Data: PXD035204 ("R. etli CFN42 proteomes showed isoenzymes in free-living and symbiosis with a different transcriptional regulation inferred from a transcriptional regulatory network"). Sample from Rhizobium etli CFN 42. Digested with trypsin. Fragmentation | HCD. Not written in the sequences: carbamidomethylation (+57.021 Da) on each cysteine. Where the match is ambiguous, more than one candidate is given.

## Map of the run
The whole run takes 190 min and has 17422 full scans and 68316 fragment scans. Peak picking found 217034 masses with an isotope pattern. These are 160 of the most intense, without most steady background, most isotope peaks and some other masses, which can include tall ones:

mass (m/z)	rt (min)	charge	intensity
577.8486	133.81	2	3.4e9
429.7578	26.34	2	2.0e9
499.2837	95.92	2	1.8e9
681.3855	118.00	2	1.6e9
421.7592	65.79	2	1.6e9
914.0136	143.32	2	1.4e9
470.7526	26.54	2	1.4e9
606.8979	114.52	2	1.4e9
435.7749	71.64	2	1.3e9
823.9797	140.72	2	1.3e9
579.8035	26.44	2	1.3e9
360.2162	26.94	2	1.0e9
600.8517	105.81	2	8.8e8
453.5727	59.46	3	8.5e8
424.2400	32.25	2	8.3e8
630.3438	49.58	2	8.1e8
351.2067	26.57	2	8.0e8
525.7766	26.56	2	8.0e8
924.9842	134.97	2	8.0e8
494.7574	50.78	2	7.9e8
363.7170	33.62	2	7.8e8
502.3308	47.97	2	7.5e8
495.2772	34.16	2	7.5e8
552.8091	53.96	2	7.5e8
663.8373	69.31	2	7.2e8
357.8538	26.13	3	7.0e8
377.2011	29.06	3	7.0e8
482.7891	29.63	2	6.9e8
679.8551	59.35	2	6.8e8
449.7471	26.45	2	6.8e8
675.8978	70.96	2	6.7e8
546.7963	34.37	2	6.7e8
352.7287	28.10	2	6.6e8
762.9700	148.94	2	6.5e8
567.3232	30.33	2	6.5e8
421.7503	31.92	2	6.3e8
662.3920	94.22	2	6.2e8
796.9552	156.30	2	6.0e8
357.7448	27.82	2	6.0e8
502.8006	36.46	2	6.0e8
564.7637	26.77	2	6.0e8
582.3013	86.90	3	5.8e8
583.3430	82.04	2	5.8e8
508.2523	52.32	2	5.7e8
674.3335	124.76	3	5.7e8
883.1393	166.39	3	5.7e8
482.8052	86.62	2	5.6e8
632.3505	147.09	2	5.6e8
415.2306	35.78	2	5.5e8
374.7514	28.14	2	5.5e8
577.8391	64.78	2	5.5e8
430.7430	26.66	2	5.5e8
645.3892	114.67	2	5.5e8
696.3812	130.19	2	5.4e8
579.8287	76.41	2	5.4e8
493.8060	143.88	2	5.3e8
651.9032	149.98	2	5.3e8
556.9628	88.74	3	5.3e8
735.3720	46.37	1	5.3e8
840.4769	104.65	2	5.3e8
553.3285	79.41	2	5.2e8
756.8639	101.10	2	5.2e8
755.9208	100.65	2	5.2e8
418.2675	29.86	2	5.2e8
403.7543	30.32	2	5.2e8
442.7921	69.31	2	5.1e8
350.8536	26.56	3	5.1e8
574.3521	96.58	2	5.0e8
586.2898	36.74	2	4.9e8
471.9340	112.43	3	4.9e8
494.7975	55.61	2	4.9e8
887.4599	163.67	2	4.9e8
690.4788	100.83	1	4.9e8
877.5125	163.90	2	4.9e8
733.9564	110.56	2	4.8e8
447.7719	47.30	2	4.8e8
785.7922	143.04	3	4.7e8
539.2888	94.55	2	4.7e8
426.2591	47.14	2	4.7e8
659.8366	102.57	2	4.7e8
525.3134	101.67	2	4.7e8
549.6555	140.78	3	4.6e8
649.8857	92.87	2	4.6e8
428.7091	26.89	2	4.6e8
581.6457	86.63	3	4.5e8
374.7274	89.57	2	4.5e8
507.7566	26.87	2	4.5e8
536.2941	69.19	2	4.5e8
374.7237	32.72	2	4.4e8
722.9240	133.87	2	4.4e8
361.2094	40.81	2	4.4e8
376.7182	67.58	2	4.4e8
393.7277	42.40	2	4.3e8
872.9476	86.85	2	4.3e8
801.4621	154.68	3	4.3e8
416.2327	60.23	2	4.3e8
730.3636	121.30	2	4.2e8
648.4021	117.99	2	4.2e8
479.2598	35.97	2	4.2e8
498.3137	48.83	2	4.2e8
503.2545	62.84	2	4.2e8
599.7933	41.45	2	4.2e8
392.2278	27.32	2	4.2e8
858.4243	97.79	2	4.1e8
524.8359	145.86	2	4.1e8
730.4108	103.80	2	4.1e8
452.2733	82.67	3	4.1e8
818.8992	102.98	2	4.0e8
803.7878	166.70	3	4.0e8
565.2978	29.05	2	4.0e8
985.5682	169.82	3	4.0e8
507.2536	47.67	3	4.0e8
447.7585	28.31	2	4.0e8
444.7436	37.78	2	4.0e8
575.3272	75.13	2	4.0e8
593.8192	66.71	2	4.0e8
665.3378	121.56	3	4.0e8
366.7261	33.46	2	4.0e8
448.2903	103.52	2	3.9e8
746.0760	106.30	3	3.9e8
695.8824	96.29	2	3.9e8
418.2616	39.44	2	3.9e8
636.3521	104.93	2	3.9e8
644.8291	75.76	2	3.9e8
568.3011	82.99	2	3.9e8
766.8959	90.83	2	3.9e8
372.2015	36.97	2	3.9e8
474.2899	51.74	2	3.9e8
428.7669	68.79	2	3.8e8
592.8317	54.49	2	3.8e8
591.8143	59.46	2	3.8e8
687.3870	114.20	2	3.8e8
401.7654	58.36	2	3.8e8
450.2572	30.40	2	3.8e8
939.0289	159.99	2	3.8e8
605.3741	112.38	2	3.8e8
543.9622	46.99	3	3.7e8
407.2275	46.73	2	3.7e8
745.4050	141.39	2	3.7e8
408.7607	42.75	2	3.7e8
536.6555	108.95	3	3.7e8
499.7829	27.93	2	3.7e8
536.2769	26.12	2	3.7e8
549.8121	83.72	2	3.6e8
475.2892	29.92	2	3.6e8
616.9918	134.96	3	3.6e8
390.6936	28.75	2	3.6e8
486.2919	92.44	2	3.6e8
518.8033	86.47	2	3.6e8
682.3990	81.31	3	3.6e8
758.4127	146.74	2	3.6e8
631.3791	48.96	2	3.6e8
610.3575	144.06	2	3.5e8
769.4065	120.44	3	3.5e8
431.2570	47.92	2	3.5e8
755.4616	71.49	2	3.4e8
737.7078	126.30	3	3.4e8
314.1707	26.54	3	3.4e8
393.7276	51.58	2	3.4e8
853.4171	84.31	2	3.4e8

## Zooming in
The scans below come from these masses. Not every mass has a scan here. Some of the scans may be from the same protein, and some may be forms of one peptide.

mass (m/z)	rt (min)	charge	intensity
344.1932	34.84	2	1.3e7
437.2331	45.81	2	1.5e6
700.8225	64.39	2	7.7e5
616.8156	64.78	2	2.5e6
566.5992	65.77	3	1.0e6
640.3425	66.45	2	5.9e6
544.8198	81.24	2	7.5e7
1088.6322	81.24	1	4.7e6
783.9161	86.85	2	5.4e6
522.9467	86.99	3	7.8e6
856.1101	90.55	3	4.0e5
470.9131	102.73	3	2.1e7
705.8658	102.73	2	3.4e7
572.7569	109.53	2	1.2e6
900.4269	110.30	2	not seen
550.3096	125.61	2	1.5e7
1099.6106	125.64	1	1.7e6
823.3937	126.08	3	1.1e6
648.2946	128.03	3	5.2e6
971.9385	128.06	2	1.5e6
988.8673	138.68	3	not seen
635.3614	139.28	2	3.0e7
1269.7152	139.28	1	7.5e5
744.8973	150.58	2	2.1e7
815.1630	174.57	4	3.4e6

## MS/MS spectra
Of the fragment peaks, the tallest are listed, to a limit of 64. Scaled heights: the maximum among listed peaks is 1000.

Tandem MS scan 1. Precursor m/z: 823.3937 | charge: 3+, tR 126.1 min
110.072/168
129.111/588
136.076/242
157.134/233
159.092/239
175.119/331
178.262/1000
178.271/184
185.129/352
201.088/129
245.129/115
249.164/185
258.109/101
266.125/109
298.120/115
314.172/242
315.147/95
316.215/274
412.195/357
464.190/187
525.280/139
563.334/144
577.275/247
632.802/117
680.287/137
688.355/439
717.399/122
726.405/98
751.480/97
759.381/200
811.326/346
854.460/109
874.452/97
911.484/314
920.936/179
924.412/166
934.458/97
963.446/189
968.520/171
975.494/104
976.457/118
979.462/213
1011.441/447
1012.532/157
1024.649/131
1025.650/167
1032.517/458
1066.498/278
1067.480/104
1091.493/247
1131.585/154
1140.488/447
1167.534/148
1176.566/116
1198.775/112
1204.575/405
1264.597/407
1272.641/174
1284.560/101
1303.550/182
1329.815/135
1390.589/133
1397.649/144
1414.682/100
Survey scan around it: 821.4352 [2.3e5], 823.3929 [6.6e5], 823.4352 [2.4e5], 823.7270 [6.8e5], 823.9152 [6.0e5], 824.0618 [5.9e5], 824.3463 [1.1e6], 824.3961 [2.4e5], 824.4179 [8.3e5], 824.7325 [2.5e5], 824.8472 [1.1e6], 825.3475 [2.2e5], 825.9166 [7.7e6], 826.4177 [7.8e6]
Likeliest peptide: LAEWQPNHDLPTSGYAYLHQQ
Certainty: confident, 99%
Annotated peaks: 412.20 y3 +HQQ, 525.28 y4 +L, 759.38 y6 +AY, 979.46 y8 +GY, 1066.50 y9 +S, 1264.60 y11 +PT, 632.80 y11^2, 920.94 y16^2, 185.13 b2 +LA, 314.17 b3 +E, 976.46 b8, 1091.49 b9 +D, 1204.58 b10 +L, 258.11 y2-NH3, 963.45 b17-H2O^2, 157.13 a2, 464.19 internal-PNHD, 577.28 internal-PNHDL, 110.07 H immonium, 136.08 Y immonium, 159.09 W immonium

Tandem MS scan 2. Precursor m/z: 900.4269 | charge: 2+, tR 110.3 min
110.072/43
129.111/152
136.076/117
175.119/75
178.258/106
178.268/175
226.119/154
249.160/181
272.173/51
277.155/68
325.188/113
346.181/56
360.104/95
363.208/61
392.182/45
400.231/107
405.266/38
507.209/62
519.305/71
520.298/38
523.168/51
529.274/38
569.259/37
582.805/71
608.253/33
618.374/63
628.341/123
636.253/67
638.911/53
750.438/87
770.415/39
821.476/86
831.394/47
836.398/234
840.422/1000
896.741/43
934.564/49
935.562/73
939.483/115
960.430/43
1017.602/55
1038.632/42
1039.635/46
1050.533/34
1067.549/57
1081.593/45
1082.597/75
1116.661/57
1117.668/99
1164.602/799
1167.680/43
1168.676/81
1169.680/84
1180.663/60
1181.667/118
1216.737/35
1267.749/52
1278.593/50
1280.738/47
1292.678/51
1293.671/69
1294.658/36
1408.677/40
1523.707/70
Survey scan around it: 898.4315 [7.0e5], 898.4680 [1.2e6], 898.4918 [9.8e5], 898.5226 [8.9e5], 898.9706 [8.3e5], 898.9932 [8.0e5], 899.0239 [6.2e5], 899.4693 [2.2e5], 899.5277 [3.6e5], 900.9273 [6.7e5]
Likeliest peptide: YLDDEPQVPDVEQPR
Certainty: confident, 99%
Annotated peaks: 175.12 y1 +R, 272.17 y2 +P, 400.23 y3 +Q, 529.27 y4 +E, 628.34 y5 +V, 840.42 y7 +PD, 939.48 y8 +V, 1067.55 y9 +Q, 1164.60 y10 +P, 582.81 y10^2, 1408.68 y12 +DE, 1523.71 y13 +D, 277.16 b2 +YL, 392.18 b3 +D, 507.21 b4 +D, 636.25 b5 +E, 960.43 b8 +PQV, 1050.53 y9-NH3, 249.16 a2, 608.25 a5, 226.12 internal-PQ, 325.19 internal-PQV, 360.10 internal-DDE, 569.26 internal-PDVEQ, 136.08 Y immonium

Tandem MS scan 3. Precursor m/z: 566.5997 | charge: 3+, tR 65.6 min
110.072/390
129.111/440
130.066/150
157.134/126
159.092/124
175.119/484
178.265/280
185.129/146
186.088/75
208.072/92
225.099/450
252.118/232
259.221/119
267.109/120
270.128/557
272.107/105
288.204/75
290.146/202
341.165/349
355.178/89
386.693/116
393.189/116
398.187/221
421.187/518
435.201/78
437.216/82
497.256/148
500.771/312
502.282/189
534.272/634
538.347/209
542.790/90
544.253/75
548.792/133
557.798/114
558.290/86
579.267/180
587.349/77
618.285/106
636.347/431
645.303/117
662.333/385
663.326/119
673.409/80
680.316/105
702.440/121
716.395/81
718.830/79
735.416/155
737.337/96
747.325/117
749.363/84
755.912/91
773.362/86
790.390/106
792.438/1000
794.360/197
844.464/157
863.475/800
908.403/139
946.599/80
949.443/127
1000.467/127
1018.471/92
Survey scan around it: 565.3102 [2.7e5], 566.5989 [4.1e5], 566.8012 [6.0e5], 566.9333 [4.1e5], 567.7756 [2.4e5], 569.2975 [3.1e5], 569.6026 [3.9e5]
Likeliest peptide: SHPAWTGGNQQLMDR
Certainty: confident, 99%
Annotated peaks: 175.12 y1 +R, 290.15 y2 +D, 421.19 y3 +M, 534.27 y4 +L, 662.33 y5 +Q, 790.39 y6 +Q, 1018.47 y9 +GGN, 225.10 b2 +SH, 393.19 b4 +PA, 579.27 b5 +W, 680.32 b6 +T, 737.34 b7 +G, 794.36 b8 +G, 908.40 b9 +N, 645.30 y5-NH3, 773.36 y6-NH3, 386.69 y6-H2O^2, 1000.47 y9-H2O, 355.18 internal-PAW, 110.07 H immonium, 159.09 W immonium

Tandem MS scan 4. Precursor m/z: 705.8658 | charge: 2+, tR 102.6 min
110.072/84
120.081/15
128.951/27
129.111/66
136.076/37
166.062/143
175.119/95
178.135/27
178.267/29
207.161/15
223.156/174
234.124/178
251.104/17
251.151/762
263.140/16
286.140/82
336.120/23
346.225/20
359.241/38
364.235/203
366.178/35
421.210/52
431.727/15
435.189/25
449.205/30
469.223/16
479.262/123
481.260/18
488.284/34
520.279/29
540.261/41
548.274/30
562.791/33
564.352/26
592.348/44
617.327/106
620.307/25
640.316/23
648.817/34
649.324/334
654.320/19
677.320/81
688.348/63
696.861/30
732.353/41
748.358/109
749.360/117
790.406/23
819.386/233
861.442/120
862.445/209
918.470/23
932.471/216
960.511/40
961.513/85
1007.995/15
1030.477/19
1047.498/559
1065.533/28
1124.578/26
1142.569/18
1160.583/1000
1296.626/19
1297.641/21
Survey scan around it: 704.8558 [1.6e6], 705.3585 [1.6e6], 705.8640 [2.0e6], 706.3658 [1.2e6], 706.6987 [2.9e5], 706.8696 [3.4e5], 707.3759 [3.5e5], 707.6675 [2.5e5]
Likeliest peptide: LHLDISDEELAR
Certainty: confident, 99%
Annotated peaks: 175.12 y1 +R, 359.24 y3 +LA, 488.28 y4 +E, 617.33 y5 +E, 732.35 y6 +D, 819.39 y7 +S, 932.47 y8 +I, 1047.50 y9 +D, 1160.58 y10 +L, 1297.64 y11 +H, 649.32 y11^2, 251.15 b2 +LH, 364.24 b3 +L, 479.26 b4 +D, 592.35 b5 +I, 1030.48 y9-NH3, 1142.57 y10-H2O, 640.32 y11-H2O^2, 346.23 b3-H2O, 223.16 a2, 564.35 a5, 696.86 parent-H2O^2, 366.18 internal-HLD, 110.07 H immonium
Looks chimeric with: LGDYVLAHAYMR, 2+, precursor 704.86. Ions: 286.14 b3, 449.21 b4, 469.22 y3, 540.26 y4, 548.27 b5, 677.32 y5, 748.36 y6, 861.44 y7, 960.51 y8

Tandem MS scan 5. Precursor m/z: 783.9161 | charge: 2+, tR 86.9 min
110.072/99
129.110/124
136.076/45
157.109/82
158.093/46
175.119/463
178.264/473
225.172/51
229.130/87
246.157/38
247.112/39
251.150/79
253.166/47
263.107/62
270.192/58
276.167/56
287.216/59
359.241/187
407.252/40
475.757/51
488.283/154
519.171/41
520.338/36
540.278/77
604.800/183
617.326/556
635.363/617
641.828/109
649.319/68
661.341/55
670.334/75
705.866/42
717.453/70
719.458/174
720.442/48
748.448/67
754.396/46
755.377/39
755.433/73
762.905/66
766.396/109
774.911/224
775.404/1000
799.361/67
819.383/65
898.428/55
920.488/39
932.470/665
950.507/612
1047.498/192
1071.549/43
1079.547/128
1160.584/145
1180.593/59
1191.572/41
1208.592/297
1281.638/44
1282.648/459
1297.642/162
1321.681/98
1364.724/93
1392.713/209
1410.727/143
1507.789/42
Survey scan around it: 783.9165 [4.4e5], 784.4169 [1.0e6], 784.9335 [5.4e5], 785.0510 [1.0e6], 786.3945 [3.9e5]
Relative to scan 4, this peptide measures about 156.10 Da heavier. Recurring here: that scan's y4, y5, y7, y8, y9, y10, y11 and y11^2. Shifted by that mass: scan 4's b2 to 407.25 (b3 here), b3 to 520.34 (b4 here), b4 to 635.36 (b5 here), b5 to 748.45 (b6 here).
Likeliest peptide: RLHLDISDEELAR
Certainty: confident, 99%
Annotated peaks: 175.12 y1 +R, 246.16 y2 +A, 359.24 y3 +L, 488.28 y4 +E, 617.33 y5 +E, 819.38 y7 +SD, 932.47 y8 +I, 1047.50 y9 +D, 1160.58 y10 +L, 1297.64 y11 +H, 649.32 y11^2, 1410.73 y12 +L, 705.87 y12^2, 270.19 b2 +RL, 407.25 b3 +H, 520.34 b4 +L, 635.36 b5 +D, 748.45 b6 +I, 950.51 b8 +SD, 475.76 b8^2, 1079.55 b9 +E, 540.28 b9^2, 1208.59 b10 +E, 604.80 b10^2, 1321.68 b11 +L, 661.34 b11^2, 1392.71 b12 +A, 157.11 y1-H2O, 158.09 y1-NH3, 229.13 y2-NH3, 253.17 b2-NH3, 1191.57 b10-NH3, 1180.59 a10, 1364.72 a12, 774.91 parent-H2O^2, 775.40 parent-NH3^2, 251.15 internal-LH, 110.07 H immonium

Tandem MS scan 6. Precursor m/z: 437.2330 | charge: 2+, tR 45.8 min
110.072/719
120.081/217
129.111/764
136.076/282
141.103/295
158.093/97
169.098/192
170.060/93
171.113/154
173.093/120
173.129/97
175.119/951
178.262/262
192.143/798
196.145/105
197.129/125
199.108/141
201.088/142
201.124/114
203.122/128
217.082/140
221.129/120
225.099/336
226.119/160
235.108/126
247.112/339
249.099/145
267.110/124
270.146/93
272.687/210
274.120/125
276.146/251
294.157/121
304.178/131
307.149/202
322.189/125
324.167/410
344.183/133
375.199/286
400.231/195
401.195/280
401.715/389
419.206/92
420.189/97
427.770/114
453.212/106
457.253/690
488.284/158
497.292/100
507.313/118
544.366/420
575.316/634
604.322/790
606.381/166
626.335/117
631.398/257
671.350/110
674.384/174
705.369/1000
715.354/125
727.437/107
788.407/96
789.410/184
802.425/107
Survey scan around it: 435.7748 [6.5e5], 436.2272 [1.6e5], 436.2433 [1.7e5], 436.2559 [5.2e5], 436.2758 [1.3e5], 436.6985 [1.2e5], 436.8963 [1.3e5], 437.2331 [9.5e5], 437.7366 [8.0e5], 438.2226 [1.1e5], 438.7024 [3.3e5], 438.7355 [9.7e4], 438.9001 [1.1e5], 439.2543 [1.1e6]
Likeliest peptide: APTFGPQR
Certainty: confident, 99%
Annotated peaks: 175.12 y1 +R, 400.23 y3 +PQ, 457.25 y4 +G, 604.32 y5 +F, 705.37 y6 +T, 802.43 y7 +P, 401.72 y7^2, 169.10 b2 +AP, 270.15 b3 +T, 158.09 y1-NH3, 344.18 y6-H2O^2, 141.10 a2, 120.08 F immonium

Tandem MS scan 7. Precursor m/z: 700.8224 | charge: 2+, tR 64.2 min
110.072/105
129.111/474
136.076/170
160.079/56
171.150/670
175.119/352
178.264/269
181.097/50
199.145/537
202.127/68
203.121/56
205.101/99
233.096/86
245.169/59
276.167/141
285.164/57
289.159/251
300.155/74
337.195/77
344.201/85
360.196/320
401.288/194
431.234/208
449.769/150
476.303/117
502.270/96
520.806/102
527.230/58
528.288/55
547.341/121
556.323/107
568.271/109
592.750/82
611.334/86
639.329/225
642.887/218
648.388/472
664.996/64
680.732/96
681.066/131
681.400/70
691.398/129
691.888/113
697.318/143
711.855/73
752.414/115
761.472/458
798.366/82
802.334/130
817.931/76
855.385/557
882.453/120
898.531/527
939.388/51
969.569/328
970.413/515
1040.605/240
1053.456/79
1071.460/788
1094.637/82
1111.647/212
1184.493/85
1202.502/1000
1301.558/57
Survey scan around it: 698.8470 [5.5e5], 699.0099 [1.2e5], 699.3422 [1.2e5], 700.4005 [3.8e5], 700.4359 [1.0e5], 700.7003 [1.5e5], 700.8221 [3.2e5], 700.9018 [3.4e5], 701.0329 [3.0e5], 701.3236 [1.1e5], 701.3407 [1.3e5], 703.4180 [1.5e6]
Likeliest peptide: VVMTDGTEYETR
Certainty: confident, 99%
Annotated peaks: 175.12 y1 +R, 276.17 y2 +T, 568.27 y4 +YE, 697.32 y5 +E, 798.37 y6 +T, 855.39 y7 +G, 970.41 y8 +D, 1071.46 y9 +T, 1202.50 y10 +M, 199.15 b2 +VV, 431.23 b4 +MT, 1053.46 y9-H2O, 527.23 y9-H2O^2, 1184.49 y10-H2O, 592.75 y10-H2O^2, 171.15 a2, 205.10 internal-MT-CO, 233.10 internal-MT, 136.08 Y immonium

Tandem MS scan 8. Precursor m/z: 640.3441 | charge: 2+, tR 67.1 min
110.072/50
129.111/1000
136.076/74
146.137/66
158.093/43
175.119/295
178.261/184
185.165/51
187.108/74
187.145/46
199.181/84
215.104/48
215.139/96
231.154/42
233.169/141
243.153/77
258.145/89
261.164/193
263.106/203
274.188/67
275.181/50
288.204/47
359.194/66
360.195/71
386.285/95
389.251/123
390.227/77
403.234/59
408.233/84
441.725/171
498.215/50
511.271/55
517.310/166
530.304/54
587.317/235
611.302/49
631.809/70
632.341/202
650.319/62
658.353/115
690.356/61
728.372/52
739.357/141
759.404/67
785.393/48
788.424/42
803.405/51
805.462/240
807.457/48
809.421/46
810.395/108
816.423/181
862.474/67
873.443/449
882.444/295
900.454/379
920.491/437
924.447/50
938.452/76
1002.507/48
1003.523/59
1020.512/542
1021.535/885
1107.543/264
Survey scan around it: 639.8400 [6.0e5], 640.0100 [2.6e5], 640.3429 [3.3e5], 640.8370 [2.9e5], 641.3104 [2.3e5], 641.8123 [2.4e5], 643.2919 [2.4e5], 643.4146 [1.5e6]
Likeliest peptide: not identified

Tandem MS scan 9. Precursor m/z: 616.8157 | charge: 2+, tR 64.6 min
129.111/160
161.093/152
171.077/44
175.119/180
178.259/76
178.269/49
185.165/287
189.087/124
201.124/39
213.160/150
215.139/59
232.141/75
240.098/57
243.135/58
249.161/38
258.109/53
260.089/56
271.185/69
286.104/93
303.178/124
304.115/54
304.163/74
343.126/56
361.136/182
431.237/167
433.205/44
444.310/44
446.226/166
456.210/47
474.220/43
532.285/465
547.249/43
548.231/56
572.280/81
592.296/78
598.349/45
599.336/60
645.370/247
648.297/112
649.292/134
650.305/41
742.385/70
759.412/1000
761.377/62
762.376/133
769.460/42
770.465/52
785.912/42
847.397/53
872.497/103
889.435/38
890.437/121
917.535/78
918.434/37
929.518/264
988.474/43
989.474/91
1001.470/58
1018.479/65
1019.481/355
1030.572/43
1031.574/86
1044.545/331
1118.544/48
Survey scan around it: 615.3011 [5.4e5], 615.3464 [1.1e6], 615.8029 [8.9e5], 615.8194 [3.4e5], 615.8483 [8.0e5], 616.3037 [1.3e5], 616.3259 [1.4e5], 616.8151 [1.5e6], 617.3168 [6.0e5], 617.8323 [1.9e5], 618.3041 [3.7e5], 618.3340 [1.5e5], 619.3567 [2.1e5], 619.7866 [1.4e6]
Likeliest peptide: TSDGINLTQAGR
Certainty: confident, 99%
Annotated peaks: 175.12 y1 +R, 232.14 y2 +G, 303.18 y3 +A, 431.24 y4 +Q, 532.29 y5 +T, 645.37 y6 +L, 759.41 y7 +N, 872.50 y8 +I, 929.52 y9 +G, 1044.55 y10 +D, 189.09 b2 +TS, 304.12 b3 +D, 361.14 b4 +G, 474.22 b5 +I, 742.39 y7-NH3, 171.08 b2-H2O, 286.10 b3-H2O, 343.13 b4-H2O, 456.21 b5-H2O, 161.09 a2, 446.23 a5, 215.14 internal-LT, 260.09 internal-SDG

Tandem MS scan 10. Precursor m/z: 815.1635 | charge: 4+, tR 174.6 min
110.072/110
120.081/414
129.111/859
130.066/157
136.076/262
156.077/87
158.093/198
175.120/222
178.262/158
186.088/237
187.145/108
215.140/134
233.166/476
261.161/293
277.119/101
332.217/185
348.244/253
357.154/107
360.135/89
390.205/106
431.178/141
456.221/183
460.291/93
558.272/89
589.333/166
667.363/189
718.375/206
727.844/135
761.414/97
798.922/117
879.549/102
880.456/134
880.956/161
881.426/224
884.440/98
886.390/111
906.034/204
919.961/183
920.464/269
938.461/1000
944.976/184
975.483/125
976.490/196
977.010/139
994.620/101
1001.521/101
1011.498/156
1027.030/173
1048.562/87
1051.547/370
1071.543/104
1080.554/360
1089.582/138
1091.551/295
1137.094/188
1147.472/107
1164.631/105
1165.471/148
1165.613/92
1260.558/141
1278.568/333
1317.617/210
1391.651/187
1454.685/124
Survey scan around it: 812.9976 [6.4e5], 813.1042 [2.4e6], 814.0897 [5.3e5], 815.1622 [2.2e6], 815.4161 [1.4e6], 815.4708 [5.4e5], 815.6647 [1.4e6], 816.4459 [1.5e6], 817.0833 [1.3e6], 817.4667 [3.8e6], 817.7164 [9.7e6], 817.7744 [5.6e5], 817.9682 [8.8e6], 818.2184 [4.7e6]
Likeliest peptide: NAGNVVDTDVLGTIEYGAEHLHAPLIVVM[Oxidation]GH
Certainty: fairly confident, 90%
Annotated peaks: 156.08 y1 +H, 360.14 y3 +M[Oxidation]G, 558.27 y5 +VV, 1089.58 y10, 798.92 y15^2, 880.46 y16^2 +Y, 944.98 y17^2 +E, 1001.52 y18^2 +I, 1080.55 y20^2 +GT, 1137.09 y21^2 +L, 186.09 b2 +NA, 357.15 b4 +GN, 456.22 b5 +V, 886.39 b9, 1071.54 y20-H2O^2, 158.09 a2, 431.18 internal-VDTD, 110.07 H immonium, 136.08 Y immonium, 880.96 y16^2 13C

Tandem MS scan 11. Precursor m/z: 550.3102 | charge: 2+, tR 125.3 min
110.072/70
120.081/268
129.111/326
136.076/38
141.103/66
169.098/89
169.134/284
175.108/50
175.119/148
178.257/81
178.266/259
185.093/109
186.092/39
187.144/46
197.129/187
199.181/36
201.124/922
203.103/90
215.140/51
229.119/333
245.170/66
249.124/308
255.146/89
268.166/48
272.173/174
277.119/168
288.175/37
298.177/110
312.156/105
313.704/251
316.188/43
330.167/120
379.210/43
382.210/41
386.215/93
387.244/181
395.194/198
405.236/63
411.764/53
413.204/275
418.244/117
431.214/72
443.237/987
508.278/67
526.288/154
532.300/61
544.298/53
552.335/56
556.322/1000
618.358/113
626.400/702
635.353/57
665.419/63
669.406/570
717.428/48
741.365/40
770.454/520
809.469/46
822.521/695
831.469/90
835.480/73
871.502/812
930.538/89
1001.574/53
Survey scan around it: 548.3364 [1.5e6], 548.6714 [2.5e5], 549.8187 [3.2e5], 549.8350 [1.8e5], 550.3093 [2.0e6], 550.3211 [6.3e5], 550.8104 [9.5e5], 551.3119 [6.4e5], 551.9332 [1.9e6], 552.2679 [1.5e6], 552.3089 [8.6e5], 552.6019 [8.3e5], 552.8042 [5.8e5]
Likeliest peptide: DITTLLGNPR
Certainty: confident, 99%
Annotated peaks: 175.12 y1 +R, 272.17 y2 +P, 386.22 y3 +N, 443.24 y4 +G, 556.32 y5 +L, 669.41 y6 +L, 770.45 y7 +T, 871.50 y8 +T, 229.12 b2 +DI, 330.17 b3 +T, 431.21 b4 +T, 544.30 b5 +L, 255.15 y2-NH3, 312.16 b3-H2O, 413.20 b4-H2O, 526.29 b5-H2O, 201.12 a2, 175.11 internal-TT-CO, 185.09 internal-TT-H2O, 187.14 internal-IT-CO, 197.13 internal-IT-H2O, 203.10 internal-TT, 215.14 internal-IT, 298.18 internal-ITT-H2O, 316.19 internal-ITT, 382.21 internal-LGNP

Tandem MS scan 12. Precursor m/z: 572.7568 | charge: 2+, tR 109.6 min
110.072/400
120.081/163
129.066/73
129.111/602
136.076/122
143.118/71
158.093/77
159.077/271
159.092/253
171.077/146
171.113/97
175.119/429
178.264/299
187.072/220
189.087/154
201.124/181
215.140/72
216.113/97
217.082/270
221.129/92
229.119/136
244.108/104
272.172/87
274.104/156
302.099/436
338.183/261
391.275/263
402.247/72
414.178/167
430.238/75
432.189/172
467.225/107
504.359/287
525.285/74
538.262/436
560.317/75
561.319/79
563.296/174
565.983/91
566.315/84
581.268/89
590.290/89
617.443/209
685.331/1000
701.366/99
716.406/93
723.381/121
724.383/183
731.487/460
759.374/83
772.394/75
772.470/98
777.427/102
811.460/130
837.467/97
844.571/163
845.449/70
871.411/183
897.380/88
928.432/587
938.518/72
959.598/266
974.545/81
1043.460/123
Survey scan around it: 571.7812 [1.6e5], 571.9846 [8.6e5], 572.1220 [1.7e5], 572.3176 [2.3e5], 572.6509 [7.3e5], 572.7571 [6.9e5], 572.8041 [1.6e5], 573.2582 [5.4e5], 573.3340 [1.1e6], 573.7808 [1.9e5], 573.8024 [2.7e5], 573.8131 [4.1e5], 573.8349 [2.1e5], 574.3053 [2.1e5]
Likeliest peptide: TDGWFAEYR
Certainty: confident, 99%
Annotated peaks: 175.12 y1 +R, 338.18 y2 +Y, 467.23 y3 +E, 538.26 y4 +A, 685.33 y5 +F, 871.41 y6 +W, 928.43 y7 +G, 1043.46 y8 +D, 217.08 b2 +TD, 274.10 b3 +G, 158.09 y1-NH3, 189.09 a2, 120.08 F immonium, 136.08 Y immonium, 159.09 W immonium

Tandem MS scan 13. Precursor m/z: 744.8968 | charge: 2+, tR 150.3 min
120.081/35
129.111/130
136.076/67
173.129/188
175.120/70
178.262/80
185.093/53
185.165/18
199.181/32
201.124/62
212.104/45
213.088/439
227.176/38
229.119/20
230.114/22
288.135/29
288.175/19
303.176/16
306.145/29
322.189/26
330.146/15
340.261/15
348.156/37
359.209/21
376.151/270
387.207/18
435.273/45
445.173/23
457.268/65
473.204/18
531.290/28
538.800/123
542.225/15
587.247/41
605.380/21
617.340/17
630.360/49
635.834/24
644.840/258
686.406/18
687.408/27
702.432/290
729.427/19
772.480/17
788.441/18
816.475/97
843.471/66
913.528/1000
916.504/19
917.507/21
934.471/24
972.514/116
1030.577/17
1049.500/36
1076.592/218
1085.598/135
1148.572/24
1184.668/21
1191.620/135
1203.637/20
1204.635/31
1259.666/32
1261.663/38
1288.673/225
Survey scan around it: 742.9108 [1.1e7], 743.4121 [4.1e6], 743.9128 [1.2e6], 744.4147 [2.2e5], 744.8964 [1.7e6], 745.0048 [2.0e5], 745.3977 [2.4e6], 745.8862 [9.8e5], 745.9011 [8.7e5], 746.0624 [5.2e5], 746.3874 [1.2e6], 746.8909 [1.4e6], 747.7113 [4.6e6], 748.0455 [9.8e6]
Likeliest peptide: SIPDYPNPGIIFR
Certainty: confident, 99%
Annotated peaks: 175.12 y1 +R, 322.19 y2 +F, 435.27 y3 +I, 605.38 y5 +GI, 702.43 y6 +P, 816.48 y7 +N, 913.53 y8 +P, 457.27 y8^2, 1076.59 y9 +Y, 538.80 y9^2, 1191.62 y10 +D, 1288.67 y11 +P, 644.84 y11^2, 201.12 b2 +SI, 635.83 y11-H2O^2, 173.13 a2, 185.09 internal-PD-CO, 199.18 internal-II-CO, 212.10 internal-PN, 213.09 internal-PD, 227.18 internal-II, 376.15 internal-PDY, 473.20 internal-PDYP, 587.25 internal-PDYPN, 120.08 F immonium, 136.08 Y immonium

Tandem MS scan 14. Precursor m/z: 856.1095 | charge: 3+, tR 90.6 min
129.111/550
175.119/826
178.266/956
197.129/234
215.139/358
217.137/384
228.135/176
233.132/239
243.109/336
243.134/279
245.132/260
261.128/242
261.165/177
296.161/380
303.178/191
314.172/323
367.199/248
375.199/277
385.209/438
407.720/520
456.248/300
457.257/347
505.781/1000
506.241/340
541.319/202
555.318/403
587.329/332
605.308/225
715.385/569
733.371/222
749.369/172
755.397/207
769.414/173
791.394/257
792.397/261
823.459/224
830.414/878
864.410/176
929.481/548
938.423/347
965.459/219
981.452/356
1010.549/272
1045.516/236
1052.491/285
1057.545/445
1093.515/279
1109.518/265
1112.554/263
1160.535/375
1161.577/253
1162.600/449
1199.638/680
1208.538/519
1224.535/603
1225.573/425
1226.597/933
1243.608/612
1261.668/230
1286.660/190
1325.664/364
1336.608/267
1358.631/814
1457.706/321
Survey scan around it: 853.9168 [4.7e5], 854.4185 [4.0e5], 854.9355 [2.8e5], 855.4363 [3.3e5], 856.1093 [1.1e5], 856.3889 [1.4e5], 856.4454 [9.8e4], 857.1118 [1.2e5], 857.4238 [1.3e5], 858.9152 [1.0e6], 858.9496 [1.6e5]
Likeliest peptide: VPHLQGHLQVVDGEQVDQGNLQR
Certainty: confident, 99%
Annotated peaks: 175.12 y1 +R, 303.18 y2 +Q, 587.33 y5 +GNL, 715.39 y6 +Q, 830.41 y7 +D, 929.48 y8 +V, 1057.55 y9 +Q, 1243.61 y11 +GE, 1358.63 y12 +D, 1457.71 y13 +V, 197.13 b2 +VP, 769.41 b7, 385.21 b7^2, 1010.55 b9 +LQ, 505.78 b9^2, 555.32 b10^2 +V, 755.40 b14^2, 314.17 internal-VVD

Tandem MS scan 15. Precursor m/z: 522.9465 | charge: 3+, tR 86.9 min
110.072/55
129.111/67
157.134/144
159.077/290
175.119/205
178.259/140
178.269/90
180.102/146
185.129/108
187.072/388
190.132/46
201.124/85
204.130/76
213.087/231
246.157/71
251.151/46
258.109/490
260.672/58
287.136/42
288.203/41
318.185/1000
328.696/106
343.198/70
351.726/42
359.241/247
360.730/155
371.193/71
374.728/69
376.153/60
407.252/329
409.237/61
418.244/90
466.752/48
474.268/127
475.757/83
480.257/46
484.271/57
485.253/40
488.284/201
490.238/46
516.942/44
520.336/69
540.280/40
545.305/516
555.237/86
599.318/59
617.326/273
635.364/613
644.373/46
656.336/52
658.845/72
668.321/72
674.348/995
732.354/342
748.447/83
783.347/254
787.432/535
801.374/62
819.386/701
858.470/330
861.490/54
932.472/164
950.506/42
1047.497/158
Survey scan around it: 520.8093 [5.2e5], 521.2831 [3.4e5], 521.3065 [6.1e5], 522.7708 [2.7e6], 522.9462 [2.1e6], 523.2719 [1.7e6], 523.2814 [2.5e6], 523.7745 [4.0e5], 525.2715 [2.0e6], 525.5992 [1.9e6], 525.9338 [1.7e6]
Same neutral mass as scan 5, at another charge and at about the same time. The peaks in common include scan 5's y1, y2, y3, y4, y5, y7, y8 and y9.
Likeliest peptide: RLHLDISDEELAR
Certainty: confident, 99%
Annotated peaks: 175.12 y1 +R, 246.16 y2 +A, 359.24 y3 +L, 488.28 y4 +E, 617.33 y5 +E, 732.35 y6 +D, 819.39 y7 +S, 932.47 y8 +I, 1047.50 y9 +D, 407.25 b3 +RLH, 204.13 b3^2, 520.34 b4 +L, 260.67 b4^2, 635.36 b5 +D, 318.19 b5^2, 748.45 b6 +I, 374.73 b6^2, 418.24 b7^2 +S, 950.51 b8 +D, 475.76 b8^2, 540.28 b9^2 +E, 599.32 y5-H2O, 801.37 y7-H2O, 409.24 b7-H2O^2, 466.75 b8-H2O^2, 516.94 parent-H2O^3, 157.13 internal-LA-CO, 185.13 internal-LA, 201.12 internal-IS, 251.15 internal-LH, 110.07 H immonium
Looks chimeric with: DAALEADAIR, 2+, precursor 522.77. Ions: 187.07 b2, 258.11 b3, 288.20 y2, 371.19 b4, 474.27 y4, 545.31 y5, 674.35 y6, 787.43 y7, 858.47 y8

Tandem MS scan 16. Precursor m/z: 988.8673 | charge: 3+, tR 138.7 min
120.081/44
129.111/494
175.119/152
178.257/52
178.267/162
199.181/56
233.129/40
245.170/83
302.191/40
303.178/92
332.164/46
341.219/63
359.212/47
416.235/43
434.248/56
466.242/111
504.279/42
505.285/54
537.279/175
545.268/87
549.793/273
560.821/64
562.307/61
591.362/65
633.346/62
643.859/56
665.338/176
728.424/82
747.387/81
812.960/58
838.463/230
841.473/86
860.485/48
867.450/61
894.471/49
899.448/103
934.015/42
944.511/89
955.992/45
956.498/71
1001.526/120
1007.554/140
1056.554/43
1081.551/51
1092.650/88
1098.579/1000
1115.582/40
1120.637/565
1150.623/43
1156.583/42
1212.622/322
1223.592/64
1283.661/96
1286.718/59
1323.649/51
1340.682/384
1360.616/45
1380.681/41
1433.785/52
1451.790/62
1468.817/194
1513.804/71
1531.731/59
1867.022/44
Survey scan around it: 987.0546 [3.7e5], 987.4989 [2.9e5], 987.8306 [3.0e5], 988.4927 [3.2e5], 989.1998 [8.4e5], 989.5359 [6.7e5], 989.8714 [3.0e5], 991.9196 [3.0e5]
Likeliest peptide: none found

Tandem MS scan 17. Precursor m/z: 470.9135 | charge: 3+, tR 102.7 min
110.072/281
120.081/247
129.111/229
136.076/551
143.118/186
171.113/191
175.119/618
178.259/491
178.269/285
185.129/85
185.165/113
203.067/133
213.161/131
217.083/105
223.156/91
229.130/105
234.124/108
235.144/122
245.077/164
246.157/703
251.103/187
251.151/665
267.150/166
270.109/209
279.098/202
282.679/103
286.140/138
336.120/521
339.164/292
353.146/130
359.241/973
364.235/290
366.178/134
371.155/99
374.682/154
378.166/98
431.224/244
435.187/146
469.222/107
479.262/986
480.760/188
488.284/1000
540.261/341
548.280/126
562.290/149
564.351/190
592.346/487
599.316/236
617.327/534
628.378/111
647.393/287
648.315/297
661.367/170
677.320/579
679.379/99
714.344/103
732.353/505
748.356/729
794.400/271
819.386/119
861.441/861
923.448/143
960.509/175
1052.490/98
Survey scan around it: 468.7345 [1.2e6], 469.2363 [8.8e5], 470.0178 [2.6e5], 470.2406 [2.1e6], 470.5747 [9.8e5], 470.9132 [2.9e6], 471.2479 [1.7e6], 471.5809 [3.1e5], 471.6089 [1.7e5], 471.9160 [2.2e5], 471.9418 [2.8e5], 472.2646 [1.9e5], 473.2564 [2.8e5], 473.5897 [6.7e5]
Same neutral mass as scan 4, in a different charge state and at about the same time. The peaks in common include scan 4's b4, b5, y1, y3, y4, y5, y6 and y7.
Likeliest peptide: LHLDISDEELAR
Certainty: confident, 99%
Annotated peaks: 175.12 y1 +R, 246.16 y2 +A, 359.24 y3 +L, 488.28 y4 +E, 617.33 y5 +E, 732.35 y6 +D, 819.39 y7 +S, 251.15 b2 +LH, 364.24 b3 +L, 479.26 b4 +D, 592.35 b5 +I, 679.38 b6 +S, 794.40 b7 +D, 923.45 b8 +E, 1052.49 b9 +E, 229.13 y2-NH3, 599.32 y5-H2O, 714.34 y6-H2O, 661.37 b6-H2O, 223.16 a2, 564.35 a5, 185.13 internal-LA, 203.07 internal-SD, 217.08 internal-DE-CO, 245.08 internal-DE, 366.18 internal-HLD, 110.07 H immonium
Looks chimeric with: LGDYVLAHAYMR, 3+, precursor 470.24. Ions: 171.11 b2, 286.14 b3, 469.22 y3, 540.26 y4, 677.32 y5, 748.36 y6, 861.44 y7, 960.51 y8

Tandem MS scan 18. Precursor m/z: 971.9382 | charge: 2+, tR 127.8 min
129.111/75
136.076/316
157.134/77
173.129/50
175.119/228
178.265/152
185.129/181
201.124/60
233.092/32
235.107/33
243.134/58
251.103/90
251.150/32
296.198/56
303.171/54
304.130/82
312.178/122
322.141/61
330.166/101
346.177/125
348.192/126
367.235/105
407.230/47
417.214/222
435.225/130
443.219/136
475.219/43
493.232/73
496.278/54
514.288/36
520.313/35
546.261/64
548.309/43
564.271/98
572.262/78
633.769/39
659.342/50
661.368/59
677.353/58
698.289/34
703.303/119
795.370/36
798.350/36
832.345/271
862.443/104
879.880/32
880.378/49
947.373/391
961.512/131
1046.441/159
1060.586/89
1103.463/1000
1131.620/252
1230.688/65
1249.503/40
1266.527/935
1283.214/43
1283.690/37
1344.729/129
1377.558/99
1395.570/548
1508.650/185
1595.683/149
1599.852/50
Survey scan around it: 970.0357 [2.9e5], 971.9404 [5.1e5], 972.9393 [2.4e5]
Likeliest peptide: IAYSLEYGVDEMEMHR
Certainty: confident, 99%
Annotated peaks: 175.12 y1 +R, 312.18 y2 +H, 443.22 y3 +M, 572.26 y4 +E, 703.30 y5 +M, 832.35 y6 +E, 947.37 y7 +D, 1046.44 y8 +V, 1103.46 y9 +G, 1266.53 y10 +Y, 633.77 y10^2, 1395.57 y11 +E, 698.29 y11^2, 1508.65 y12 +L, 1595.68 y13 +S, 798.35 y13^2, 879.88 y14^2 +Y, 185.13 b2 +IA, 348.19 b3 +Y, 435.23 b4 +S, 548.31 b5 +L, 677.35 b6 +E, 1249.50 y10-NH3, 1377.56 y11-H2O, 417.21 b4-H2O, 659.34 b6-H2O, 157.13 a2, 407.23 a4, 520.31 a5, 173.13 internal-SL-CO, 201.12 internal-SL, 233.09 internal-YS-H2O, 235.11 internal-AY, 243.13 internal-LE, 251.10 internal-YS, 304.13 internal-AYS-H2O, 322.14 internal-AYS, 330.17 internal-SLE, 493.23 internal-YSLE, 136.08 Y immonium, 880.38 y14^2 13C

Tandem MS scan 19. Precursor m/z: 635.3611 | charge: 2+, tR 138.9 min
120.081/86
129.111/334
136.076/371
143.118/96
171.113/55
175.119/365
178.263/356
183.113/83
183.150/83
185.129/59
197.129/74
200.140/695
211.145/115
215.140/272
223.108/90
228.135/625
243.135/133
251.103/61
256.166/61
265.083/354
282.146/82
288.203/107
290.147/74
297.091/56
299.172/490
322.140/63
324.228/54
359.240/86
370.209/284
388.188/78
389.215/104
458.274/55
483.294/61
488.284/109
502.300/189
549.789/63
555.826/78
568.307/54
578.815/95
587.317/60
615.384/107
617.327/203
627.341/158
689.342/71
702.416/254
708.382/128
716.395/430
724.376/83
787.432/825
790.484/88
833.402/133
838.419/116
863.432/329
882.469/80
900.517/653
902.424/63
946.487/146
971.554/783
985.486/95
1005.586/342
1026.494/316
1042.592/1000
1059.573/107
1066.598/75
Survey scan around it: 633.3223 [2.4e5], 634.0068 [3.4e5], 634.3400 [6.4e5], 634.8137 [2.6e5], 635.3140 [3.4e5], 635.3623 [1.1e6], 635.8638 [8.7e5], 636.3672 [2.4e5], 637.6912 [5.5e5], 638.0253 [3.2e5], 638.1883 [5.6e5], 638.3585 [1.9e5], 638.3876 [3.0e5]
Likeliest peptide: NLAALAVEEAIR
Certainty: confident, 99%
Annotated peaks: 175.12 y1 +R, 288.20 y2 +I, 359.24 y3 +A, 488.28 y4 +E, 617.33 y5 +E, 716.40 y6 +V, 787.43 y7 +A, 900.52 y8 +L, 971.55 y9 +A, 1042.59 y10 +A, 228.14 b2 +NL, 299.17 b3 +A, 370.21 b4 +A, 483.29 b5 +L, 282.15 b3-NH3, 200.14 a2, 143.12 internal-AV-CO, 171.11 internal-AV, 185.13 internal-LA, 256.17 internal-LAA

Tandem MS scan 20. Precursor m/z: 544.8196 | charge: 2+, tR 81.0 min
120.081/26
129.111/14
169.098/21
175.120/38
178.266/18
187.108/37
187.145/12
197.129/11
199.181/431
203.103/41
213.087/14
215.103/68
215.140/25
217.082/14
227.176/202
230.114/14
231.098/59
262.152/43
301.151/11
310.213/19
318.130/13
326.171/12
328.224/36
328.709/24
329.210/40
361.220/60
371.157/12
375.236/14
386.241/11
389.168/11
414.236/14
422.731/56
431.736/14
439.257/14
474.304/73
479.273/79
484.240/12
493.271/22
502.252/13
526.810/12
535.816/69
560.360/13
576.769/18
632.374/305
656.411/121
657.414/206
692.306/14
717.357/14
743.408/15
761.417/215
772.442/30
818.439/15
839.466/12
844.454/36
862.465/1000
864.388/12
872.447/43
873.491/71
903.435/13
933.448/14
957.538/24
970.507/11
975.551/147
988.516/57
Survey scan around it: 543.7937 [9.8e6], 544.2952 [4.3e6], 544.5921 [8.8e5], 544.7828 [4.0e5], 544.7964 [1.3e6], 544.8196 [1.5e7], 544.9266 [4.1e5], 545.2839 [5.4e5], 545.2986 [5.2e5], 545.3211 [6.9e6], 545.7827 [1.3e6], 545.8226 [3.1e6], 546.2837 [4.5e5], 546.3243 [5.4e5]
Likeliest peptide: ILTESAIVSR
Certainty: confident, 99%
Annotated peaks: 175.12 y1 +R, 262.15 y2 +S, 361.22 y3 +V, 474.30 y4 +I, 632.37 y6 +SA, 761.42 y7 +E, 862.47 y8 +T, 431.74 y8^2, 975.55 y9 +L, 227.18 b2 +IL, 328.22 b3 +T, 743.41 y7-H2O, 844.45 y8-H2O, 422.73 y8-H2O^2, 957.54 y9-H2O, 479.27 y9-H2O^2, 310.21 b3-H2O, 439.26 b4-H2O, 199.18 a2, 535.82 parent-H2O^2, 169.10 internal-VS-H2O, 187.11 internal-VS, 187.15 internal-LT-CO, 197.13 internal-LT-H2O, 203.10 internal-TE-CO, 213.09 internal-TE-H2O, 215.14 internal-LT, 217.08 internal-ES, 231.10 internal-TE, 318.13 internal-TES, 389.17 internal-TESA

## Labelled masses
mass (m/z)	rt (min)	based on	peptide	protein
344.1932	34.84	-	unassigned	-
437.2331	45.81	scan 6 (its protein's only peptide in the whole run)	APTFGPQR	Probable serine/threonine specific protein phosphatase protein (Q2K583) (rests on one peptide)
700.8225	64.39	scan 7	VVMTDGTEYETR	rpmE
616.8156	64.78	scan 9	TSDGINLTQAGR	Hypothetical conserved protein (Q2K4B7)
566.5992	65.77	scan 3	SHPAWTGGNQQLMDR	rpmE
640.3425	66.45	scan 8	unassigned	-
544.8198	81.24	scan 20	ILTESAIVSR	carbonic anhydrase (Q8KL91)
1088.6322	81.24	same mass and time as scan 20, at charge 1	ILTESAIVSR	carbonic anhydrase (Q8KL91)
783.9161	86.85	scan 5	RLHLDISDEELAR	ilvDch2
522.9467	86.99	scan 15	RLHLDISDEELAR	ilvDch2
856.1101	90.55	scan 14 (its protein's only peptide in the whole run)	VPHLQGHLQVVDGEQVDQGNLQR	Hypothetical conserved protein (Q2K2A4) (rests on one peptide)
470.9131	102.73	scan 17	LHLDISDEELAR	ilvDch2
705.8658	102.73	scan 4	LHLDISDEELAR	ilvDch2
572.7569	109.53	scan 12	TDGWFAEYR	Hypothetical conserved protein (Q2K4B7)
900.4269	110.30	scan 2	YLDDEPQVPDVEQPR	Hypothetical conserved protein (Q2K4B7)
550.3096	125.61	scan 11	DITTLLGNPR	apt1
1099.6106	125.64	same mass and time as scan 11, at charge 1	DITTLLGNPR	apt1
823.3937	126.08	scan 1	LAEWQPNHDLPTSGYAYLHQQ	ilvDch2
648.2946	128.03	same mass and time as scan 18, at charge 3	IAYSLEYGVDEMEMHR	apt1
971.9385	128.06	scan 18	IAYSLEYGVDEMEMHR	apt1
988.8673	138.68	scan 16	unassigned	-
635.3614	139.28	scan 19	NLAALAVEEAIR	ilvDch2
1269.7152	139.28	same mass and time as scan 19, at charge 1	NLAALAVEEAIR	ilvDch2
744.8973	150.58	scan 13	SIPDYPNPGIIFR	apt1
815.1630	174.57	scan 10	NAGNVVDTDVLGTIEYGAEHLHAPLIVVM[Oxidation]GH	carbonic anhydrase (Q8KL91)

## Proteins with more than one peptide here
- Scans 1, 4, 5, 15, 17 and 19: 4 peptides of Dihydroxy-acid dehydratase protein (ilvDch2, Q2K5G0). These scans cover residues 103-114, 518-530 and 532-552 of its 579 residues.
- Scans 2, 9 and 12: 3 peptides of Hypothetical conserved protein (RHE_CH03563, Q2K4B7). These scans cover residues 61-75, 200-208 and 290-301 of its 410 residues.
- Scans 3 and 7: 2 peptides of Large ribosomal subunit protein bL31 (rpmE, Q2K4H4). These scans cover residues 14-25 and 43-57 of its 73 residues.
- Scans 10 and 20: 2 peptides of carbonic anhydrase (RHE_PD00192, Q8KL91). These scans cover residues 90-120 and 180-189 of its 216 residues.
- Scans 11, 13 and 18: 3 peptides of Adenine phosphoribosyltransferase 1 (apt1, Q2K5T4). These scans cover residues 14-36 and 95-110 of its 180 residues.